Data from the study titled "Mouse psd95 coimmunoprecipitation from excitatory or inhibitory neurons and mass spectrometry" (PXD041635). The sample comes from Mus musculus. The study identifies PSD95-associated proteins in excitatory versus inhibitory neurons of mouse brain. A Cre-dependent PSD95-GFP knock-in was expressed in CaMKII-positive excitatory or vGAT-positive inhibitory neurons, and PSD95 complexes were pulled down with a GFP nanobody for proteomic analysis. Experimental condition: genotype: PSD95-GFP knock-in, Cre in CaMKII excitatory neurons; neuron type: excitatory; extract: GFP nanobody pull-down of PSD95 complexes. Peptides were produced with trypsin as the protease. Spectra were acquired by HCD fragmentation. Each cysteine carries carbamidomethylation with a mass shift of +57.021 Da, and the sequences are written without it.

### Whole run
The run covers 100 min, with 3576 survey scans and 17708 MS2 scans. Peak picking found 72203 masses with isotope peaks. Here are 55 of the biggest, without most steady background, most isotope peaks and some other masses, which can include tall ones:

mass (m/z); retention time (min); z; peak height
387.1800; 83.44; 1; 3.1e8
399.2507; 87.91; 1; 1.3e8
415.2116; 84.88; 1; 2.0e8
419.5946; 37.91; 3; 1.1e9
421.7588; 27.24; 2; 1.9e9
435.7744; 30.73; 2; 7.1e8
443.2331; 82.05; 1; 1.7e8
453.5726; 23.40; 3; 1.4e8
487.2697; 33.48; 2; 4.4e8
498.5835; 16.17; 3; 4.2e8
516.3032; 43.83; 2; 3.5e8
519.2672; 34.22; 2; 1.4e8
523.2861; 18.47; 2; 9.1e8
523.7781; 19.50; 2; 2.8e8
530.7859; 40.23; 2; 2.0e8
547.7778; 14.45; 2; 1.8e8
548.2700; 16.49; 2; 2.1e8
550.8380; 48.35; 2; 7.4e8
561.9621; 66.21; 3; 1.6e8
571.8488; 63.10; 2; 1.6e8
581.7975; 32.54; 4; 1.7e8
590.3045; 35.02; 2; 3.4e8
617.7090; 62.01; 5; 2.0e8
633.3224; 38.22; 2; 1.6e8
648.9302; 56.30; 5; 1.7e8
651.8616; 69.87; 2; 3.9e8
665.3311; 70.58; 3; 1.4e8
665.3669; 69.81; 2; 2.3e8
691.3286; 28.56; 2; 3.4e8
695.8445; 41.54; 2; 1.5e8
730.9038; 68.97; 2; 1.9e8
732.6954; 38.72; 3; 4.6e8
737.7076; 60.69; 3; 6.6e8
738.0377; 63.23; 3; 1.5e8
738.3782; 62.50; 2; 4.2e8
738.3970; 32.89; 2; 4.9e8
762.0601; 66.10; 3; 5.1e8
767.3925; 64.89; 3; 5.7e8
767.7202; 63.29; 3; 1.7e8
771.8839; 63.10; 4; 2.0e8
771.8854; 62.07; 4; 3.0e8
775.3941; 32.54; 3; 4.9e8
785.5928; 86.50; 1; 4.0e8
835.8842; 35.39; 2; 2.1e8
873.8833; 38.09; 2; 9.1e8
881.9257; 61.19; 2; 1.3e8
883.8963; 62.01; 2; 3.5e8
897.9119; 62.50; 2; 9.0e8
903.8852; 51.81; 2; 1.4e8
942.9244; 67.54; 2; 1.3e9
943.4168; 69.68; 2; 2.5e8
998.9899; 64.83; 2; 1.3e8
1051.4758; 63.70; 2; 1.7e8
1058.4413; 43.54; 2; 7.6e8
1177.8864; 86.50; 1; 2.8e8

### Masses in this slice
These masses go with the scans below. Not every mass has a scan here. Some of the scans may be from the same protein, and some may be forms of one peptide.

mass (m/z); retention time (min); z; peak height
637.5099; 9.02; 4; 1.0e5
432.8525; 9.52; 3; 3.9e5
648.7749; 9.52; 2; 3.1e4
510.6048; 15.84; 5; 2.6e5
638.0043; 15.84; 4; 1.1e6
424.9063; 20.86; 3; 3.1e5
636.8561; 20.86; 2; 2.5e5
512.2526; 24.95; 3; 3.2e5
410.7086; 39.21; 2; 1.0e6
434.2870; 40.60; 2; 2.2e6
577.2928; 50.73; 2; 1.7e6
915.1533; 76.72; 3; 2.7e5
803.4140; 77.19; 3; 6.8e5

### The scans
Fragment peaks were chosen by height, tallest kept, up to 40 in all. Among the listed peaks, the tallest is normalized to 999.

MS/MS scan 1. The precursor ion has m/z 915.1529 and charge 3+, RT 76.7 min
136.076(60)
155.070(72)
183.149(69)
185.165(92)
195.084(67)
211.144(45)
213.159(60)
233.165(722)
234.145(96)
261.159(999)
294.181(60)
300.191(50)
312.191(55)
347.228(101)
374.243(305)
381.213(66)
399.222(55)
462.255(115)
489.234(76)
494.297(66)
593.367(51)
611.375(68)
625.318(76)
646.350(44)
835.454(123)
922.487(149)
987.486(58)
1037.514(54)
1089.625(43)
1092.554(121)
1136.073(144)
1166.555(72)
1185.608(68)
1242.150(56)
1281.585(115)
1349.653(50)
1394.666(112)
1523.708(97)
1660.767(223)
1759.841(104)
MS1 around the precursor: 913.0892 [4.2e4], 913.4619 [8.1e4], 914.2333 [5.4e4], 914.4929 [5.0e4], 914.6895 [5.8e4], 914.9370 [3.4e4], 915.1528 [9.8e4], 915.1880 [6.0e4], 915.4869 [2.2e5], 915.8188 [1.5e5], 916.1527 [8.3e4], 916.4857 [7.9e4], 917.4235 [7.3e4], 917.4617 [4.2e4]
Matches: {"IFLVSPITIVHEIDEDSPLYDLSK": "confident"}
Source protein: Inward rectifier potassium channel 2 (Kcnj2, P35561)
Assigned peaks:
  261.159 b2
  233.165 a2
  374.243 b3
  1660.767 y14
  922.487 y8
  1136.073 y20^2
  835.454 y7
  1092.554 y19^2
  1281.585 y11
  462.255 y4
  1394.666 y12
  1759.841 y15
  347.228 y3
  1523.708 y13
  234.145 y2
  185.165 internal LV-CO
  489.234 internal PLYD
  625.318 y5
  1166.555 y10
  183.149 internal PI-CO
  1185.608 y21^2
  213.159 internal LV
  294.181 internal PIT-H2O
  136.076 imm(Y)
  987.486 y17^2
  1242.150 y22^2
  312.191 internal PIT
  399.222 internal SPIT
  1037.514 y9
  300.191 internal LVS
  211.144 internal PI

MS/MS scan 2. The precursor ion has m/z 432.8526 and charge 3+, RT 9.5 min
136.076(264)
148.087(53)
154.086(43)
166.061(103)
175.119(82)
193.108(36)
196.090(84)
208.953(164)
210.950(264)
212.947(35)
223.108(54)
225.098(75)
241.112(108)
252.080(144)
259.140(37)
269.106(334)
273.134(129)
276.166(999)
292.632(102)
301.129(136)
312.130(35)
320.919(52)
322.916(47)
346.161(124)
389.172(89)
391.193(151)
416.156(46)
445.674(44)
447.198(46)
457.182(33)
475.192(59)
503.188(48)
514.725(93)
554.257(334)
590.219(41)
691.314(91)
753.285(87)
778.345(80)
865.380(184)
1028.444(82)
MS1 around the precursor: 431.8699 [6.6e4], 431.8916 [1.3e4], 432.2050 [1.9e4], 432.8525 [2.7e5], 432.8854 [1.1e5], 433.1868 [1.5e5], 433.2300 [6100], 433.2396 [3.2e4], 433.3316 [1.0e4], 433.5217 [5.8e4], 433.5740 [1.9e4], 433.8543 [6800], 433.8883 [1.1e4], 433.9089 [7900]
Matches: {"MHYSSHYDTR": "confident"}
Source protein: Disks large-associated protein 2 (Dlgap2, Q8BJ42)
Assigned peaks:
  276.166 y2
  269.106 b2
  554.257 y4
  136.076 imm(Y)
  865.380 y7
  391.193 y3
  301.129 internal HY
  273.134 internal HY-CO
  346.161 y5^2
  241.112 a2
  514.725 y8^2
  691.314 y5
  389.172 y9^3
  1028.444 y8
  175.119 y1
  778.345 y6
  225.098 internal SH
  475.192 internal HYSS
  503.188 internal SHYD
  416.156 internal HYD
  259.140 y2-NH3
  312.130 internal SSH

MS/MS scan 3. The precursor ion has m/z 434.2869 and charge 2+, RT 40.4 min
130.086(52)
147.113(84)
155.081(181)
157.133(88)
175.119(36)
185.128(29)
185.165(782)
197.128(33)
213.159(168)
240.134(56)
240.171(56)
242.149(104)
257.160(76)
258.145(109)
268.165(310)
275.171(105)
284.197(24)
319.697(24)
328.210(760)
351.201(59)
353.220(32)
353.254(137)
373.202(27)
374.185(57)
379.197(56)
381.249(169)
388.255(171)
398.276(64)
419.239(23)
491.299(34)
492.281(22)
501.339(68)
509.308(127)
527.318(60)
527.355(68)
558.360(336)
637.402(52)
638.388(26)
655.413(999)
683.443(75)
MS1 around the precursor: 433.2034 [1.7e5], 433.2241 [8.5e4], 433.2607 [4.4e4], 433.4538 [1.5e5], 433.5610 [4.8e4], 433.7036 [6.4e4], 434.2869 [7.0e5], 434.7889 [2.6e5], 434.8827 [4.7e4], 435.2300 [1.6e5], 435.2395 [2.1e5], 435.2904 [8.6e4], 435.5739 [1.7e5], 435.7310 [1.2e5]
Matches: {"VLPGILQK": "confident"}
Source protein: Disks large-associated protein 2 (Dlgap2, Q8BJ42)
Assigned peaks:
  655.413 y6
  185.165 a2
  328.210 y6^2
  558.360 y5
  268.165 internal LPG
  155.081 internal PG
  388.255 y3
  381.249 internal LPGI
  213.159 b2
  509.308 internal PGILQ
  258.145 y2-NH3
  275.171 y2
  242.149 internal LQ
  147.113 y1
  257.160 y2-H2O
  501.339 y4
  130.086 y1-NH3
  638.388 y6-NH3
  284.197 internal GIL
  319.697 y6-NH3^2

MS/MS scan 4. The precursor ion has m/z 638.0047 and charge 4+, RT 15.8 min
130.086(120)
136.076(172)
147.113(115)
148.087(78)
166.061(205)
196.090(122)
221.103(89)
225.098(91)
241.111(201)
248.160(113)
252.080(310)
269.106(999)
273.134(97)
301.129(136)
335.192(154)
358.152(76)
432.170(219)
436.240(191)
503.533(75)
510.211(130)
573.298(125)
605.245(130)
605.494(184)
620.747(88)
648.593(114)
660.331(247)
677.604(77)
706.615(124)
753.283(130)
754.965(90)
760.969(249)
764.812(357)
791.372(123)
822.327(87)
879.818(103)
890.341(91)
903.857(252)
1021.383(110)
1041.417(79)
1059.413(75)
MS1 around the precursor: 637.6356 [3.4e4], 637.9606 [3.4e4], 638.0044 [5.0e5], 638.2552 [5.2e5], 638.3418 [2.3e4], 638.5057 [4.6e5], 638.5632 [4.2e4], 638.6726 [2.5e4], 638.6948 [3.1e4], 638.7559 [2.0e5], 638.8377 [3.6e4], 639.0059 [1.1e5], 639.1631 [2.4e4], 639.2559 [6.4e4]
Matches: {"MHYSSHYDTRDDCAM[Oxidation]SHTSTK selected as M+3": "fairly confident"}
Source protein: Disks large-associated protein 2 (Dlgap2, Q8BJ42)
Assigned peaks:
  269.106 b2
  660.331 y6
  432.170 b3
  241.111 a2
  436.240 y4
  136.076 imm(Y)
  335.192 y3
  301.129 internal HY
  573.298 y5
  130.086 y1-NH3
  147.113 y1
  248.160 y2
  1021.383 b8
  273.134 internal HY-CO
  225.098 internal SH
  503.533 b12^3

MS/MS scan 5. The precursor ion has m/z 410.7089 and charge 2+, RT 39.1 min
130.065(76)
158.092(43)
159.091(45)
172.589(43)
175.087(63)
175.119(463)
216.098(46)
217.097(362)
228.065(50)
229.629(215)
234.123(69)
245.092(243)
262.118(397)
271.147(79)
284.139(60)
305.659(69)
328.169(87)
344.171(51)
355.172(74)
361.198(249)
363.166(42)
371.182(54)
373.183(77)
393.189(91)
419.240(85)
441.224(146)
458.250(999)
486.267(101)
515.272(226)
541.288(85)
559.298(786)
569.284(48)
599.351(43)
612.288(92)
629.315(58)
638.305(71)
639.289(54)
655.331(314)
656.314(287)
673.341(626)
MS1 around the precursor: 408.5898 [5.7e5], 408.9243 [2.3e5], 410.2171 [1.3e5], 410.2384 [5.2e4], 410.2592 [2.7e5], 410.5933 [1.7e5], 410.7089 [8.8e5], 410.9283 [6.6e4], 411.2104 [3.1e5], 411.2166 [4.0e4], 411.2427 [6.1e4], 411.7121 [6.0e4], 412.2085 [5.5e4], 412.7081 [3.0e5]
Matches: {"FGGPTWR": "tentative", "GFGPTWR": "doubtful"}
Two adjacent residues could be the other way round.
Assigned peaks for the first candidate:
  559.298 y4
  673.341 y6
  175.119 y1
  262.118 b3
  655.331 y6-H2O
  656.314 y6-NH3
  361.198 y2
  328.169 y6-H2O^2
  541.288 y4-H2O
  271.147 y4-H2O^2
  234.123 a3
  344.171 y2-NH3
  159.091 imm(W)
  158.092 y1-NH3

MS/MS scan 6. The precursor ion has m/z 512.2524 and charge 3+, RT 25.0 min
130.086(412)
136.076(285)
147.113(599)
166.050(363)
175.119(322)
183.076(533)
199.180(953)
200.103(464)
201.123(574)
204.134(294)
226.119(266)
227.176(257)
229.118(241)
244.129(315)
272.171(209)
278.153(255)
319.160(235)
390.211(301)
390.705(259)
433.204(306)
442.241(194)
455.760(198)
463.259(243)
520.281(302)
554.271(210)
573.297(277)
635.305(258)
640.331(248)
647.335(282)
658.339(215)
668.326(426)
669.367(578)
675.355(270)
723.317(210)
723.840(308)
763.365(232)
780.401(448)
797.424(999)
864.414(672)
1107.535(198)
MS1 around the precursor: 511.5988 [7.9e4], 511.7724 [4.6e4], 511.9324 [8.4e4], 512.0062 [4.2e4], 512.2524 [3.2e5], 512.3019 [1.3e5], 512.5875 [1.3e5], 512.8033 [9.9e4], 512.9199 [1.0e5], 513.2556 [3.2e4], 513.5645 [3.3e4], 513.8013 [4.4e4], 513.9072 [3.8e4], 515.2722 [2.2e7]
Matches: {"AQDLDKTQDELMK": "confident"}
Source protein: Band 4.1-like protein 3 (Epb41l3, Q9WV92)
Assigned peaks:
  864.414 y7
  147.113 y1
  183.076 b2-NH3
  200.103 b2
  668.326 y11^2
  130.086 y1-NH3
  723.840 y12-NH3^2
  520.281 y4
  635.305 y5
  278.153 y2
  763.365 y6
  554.271 y9^2
  1107.535 y9

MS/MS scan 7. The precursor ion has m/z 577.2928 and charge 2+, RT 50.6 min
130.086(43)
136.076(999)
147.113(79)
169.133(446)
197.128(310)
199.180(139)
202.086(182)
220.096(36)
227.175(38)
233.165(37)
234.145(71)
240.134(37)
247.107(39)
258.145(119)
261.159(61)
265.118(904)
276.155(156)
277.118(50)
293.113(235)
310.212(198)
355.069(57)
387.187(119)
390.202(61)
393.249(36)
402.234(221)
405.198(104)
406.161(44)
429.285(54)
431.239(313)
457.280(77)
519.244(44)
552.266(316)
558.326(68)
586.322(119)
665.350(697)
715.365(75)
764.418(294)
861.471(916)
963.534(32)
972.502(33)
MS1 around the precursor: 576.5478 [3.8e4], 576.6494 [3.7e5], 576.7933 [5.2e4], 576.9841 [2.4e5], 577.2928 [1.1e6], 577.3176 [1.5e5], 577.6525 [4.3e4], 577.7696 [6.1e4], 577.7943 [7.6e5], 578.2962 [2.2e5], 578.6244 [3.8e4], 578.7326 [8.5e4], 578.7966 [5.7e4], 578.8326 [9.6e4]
Matches: {"YEPVLFEEK": "confident"}
Source protein: Inward rectifier potassium channel 2 (Kcnj2, P35561)
Assigned peaks:
  136.076 imm(Y)
  861.471 y7
  265.118 a2
  665.350 y5
  169.133 internal PV-CO
  552.266 y4
  431.239 y7^2
  197.128 internal PV
  764.418 y6
  293.113 b2
  310.212 internal PVL
  276.155 y2
  387.187 y3-H2O
  586.322 internal PVLFE
  258.145 y2-H2O
  405.198 y3
  147.113 y1
  457.280 internal PVLF
  715.365 internal PVLFEE
  261.159 internal LF
  390.202 internal LFE
  277.118 internal FE
  406.161 internal FEE
  519.244 internal LFEE
  130.086 y1-NH3
  233.165 internal LF-CO
  972.502 y8-H2O

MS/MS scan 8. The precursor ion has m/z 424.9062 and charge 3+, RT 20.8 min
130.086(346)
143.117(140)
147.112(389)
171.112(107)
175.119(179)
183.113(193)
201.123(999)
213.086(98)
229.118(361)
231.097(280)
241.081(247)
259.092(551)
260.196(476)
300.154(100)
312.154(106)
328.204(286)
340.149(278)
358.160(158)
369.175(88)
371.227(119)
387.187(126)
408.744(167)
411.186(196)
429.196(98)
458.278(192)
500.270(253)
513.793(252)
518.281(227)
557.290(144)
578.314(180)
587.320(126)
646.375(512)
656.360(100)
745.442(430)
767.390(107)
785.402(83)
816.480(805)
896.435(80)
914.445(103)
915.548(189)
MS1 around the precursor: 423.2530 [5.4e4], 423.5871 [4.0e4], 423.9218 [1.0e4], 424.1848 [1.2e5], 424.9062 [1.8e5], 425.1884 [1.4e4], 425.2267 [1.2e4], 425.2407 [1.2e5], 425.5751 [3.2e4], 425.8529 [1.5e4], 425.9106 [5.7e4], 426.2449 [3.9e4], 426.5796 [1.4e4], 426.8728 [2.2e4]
Matches: {"VEEVAVKEEIK": "confident"}
Source protein: Neurofilament medium polypeptide (Nefm, P08553)
Assigned peaks:
  201.123 a2
  816.480 y7
  259.092 internal EE
  646.375 y5
  260.196 y2
  745.442 y6
  147.112 y1
  229.118 b2
  130.086 y1-NH3
  231.097 internal EE-CO
  340.149 b3-H2O
  500.270 y4-H2O
  513.793 y9-H2O^2
  241.081 internal EE-H2O
  518.281 y4
  458.278 y8^2
  915.548 y8
  578.314 y10-H2O^2
  408.744 y7^2
  358.160 b3
  143.117 internal VA-CO
  387.187 internal KEE
  587.320 y10^2
  371.227 y3-H2O
  171.112 internal VA
  300.154 internal EVA
  429.196 internal EEVA
  369.175 internal KEE-H2O

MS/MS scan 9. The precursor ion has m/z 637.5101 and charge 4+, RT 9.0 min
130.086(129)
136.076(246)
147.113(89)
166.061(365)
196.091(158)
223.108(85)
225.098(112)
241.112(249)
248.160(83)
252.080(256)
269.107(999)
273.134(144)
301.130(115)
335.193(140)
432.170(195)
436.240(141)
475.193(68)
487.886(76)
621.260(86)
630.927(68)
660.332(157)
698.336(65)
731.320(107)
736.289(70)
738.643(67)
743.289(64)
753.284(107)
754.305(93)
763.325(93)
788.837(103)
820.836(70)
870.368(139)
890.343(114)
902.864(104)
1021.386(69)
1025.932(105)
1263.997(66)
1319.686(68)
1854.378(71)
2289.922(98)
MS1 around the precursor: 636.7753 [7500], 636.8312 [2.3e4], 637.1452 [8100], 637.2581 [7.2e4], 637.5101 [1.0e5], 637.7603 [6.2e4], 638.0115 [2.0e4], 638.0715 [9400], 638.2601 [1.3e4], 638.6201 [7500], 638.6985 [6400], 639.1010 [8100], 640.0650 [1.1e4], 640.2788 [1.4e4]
Matches: {"MHYSSHYDTRDDCAM[Oxidation]SHTSTK selected as M+1": "confident"}
Source protein: Disks large-associated protein 2 (Dlgap2, Q8BJ42)
Assigned peaks:
  269.107 b2
  241.112 a2
  136.076 imm(Y)
  432.170 b3
  660.332 y6
  273.134 internal HY-CO
  436.240 y4
  335.193 y3
  130.086 y1-NH3
  301.130 internal HY
  225.098 internal SH
  731.320 y13-CH4SO^2
  788.837 y14-CH4SO^2
  763.325 y13^2
  147.113 y1
  621.260 precursor-CH4SO^4
  248.160 y2
  820.836 y14^2
  1021.386 b8
  475.193 internal HYSS
  743.289 b6

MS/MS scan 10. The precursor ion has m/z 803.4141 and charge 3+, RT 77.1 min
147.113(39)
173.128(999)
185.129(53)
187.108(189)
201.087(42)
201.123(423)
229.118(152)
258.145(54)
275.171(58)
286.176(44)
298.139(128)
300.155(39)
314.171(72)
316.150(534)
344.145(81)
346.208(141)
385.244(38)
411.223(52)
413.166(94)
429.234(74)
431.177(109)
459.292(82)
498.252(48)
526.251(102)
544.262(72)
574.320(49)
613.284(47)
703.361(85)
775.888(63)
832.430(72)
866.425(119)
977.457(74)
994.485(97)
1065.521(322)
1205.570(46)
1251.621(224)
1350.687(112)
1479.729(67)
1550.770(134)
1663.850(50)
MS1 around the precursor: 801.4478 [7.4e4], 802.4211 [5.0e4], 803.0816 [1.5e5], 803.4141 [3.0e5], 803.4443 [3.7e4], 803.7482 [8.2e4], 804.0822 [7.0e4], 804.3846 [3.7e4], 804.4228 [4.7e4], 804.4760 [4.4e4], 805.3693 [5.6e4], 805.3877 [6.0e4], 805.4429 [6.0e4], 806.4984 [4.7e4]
Matches: {"VVWNASSKFQTSSQKWHMQK selected as M+1": "doubtful", "GPMPRAGAQGAAAITTSGSTKPPGAR": "doubtful"}
Different peptides fit this precursor.
Source protein: Protein kinase C binding protein 1 (Zmynd8, Q80Y82), if the peptide is right
Assigned peaks for the first candidate:
  1550.770 b14
  526.251 y4-NH3
  429.234 y6^2
  832.430 y13^2
  775.888 b14^2
  275.171 y2
  258.145 y2-NH3
  1663.850 y13
  147.113 y1

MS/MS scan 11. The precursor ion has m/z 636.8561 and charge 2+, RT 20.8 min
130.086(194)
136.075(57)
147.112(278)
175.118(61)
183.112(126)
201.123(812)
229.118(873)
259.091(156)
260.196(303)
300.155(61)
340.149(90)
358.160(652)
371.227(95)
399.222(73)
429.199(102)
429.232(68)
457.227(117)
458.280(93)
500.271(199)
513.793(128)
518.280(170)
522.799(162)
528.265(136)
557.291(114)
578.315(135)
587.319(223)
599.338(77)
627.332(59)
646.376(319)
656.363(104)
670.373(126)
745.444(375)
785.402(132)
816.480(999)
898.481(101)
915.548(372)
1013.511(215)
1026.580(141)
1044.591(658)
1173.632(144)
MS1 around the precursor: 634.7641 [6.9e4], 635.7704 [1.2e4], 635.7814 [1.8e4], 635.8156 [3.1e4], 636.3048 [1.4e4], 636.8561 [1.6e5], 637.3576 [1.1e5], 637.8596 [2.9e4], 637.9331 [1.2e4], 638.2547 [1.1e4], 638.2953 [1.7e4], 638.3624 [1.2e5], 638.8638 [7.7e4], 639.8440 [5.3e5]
Same neutral mass as scan 8, in a different charge state and at about the same time. Shared peaks include that scan's y2, y4, y5, y6, y7, y8, y8^2 and y10^2.
Matches: {"VEEVAVKEEIK": "confident"}
Source protein: Neurofilament medium polypeptide (Nefm, P08553)
Assigned peaks:
  816.480 y7
  229.118 b2
  201.123 a2
  1044.591 y9
  358.160 b3
  745.444 y6
  915.548 y8
  646.376 y5
  260.196 y2
  147.112 y1
  587.319 y10^2
  1013.511 b9
  500.271 y4-H2O
  130.086 y1-NH3
  518.280 y4
  522.799 y9^2
  259.091 internal EE
  1173.632 y10
  1026.580 y9-H2O
  528.265 b5
  578.315 y10-H2O^2
  513.793 y9-H2O^2
  457.227 b4
  429.199 internal EEVA
  371.227 y3-H2O
  458.280 y8^2
  340.149 b3-H2O
  599.338 a6
  399.222 internal EVAV
  429.232 a4
  300.155 internal EVA
  627.332 b6

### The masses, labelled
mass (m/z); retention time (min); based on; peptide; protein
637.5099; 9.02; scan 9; MHYSSHYDTRDDCAM[Oxidation]SHTSTK selected as M+1; Dlgap2
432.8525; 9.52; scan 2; MHYSSHYDTR; Dlgap2
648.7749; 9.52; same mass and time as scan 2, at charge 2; MHYSSHYDTR; Dlgap2
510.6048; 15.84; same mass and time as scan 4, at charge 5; MHYSSHYDTRDDCAM[Oxidation]SHTSTK selected as M+3; Dlgap2
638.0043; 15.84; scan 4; MHYSSHYDTRDDCAM[Oxidation]SHTSTK selected as M+3; Dlgap2
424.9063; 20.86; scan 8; VEEVAVKEEIK; Nefm
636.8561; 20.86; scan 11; VEEVAVKEEIK; Nefm
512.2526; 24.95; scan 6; AQDLDKTQDELMK; Epb41l3
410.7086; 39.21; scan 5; FGGPTWR (only a guess); -
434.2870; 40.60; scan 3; VLPGILQK; Dlgap2
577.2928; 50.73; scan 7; YEPVLFEEK; Kcnj2
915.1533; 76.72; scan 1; IFLVSPITIVHEIDEDSPLYDLSK; Kcnj2
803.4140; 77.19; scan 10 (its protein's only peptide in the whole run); VVWNASSKFQTSSQKWHMQK selected as M+1 (only a guess); Zmynd8, if the peptide is right (rests on one peptide)

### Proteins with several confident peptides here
- Scans 1 and 7: 2 peptides of Inward rectifier potassium channel 2 (Kcnj2, P35561). These scans cover residues 261-284 and 326-334 of its 428 residues.
- Scans 2, 3, 4 and 9: 3 peptides of Disks large-associated protein 2 (Dlgap2, Q8BJ42). These scans cover residues 6-13 and 167-187 of its 1059 residues.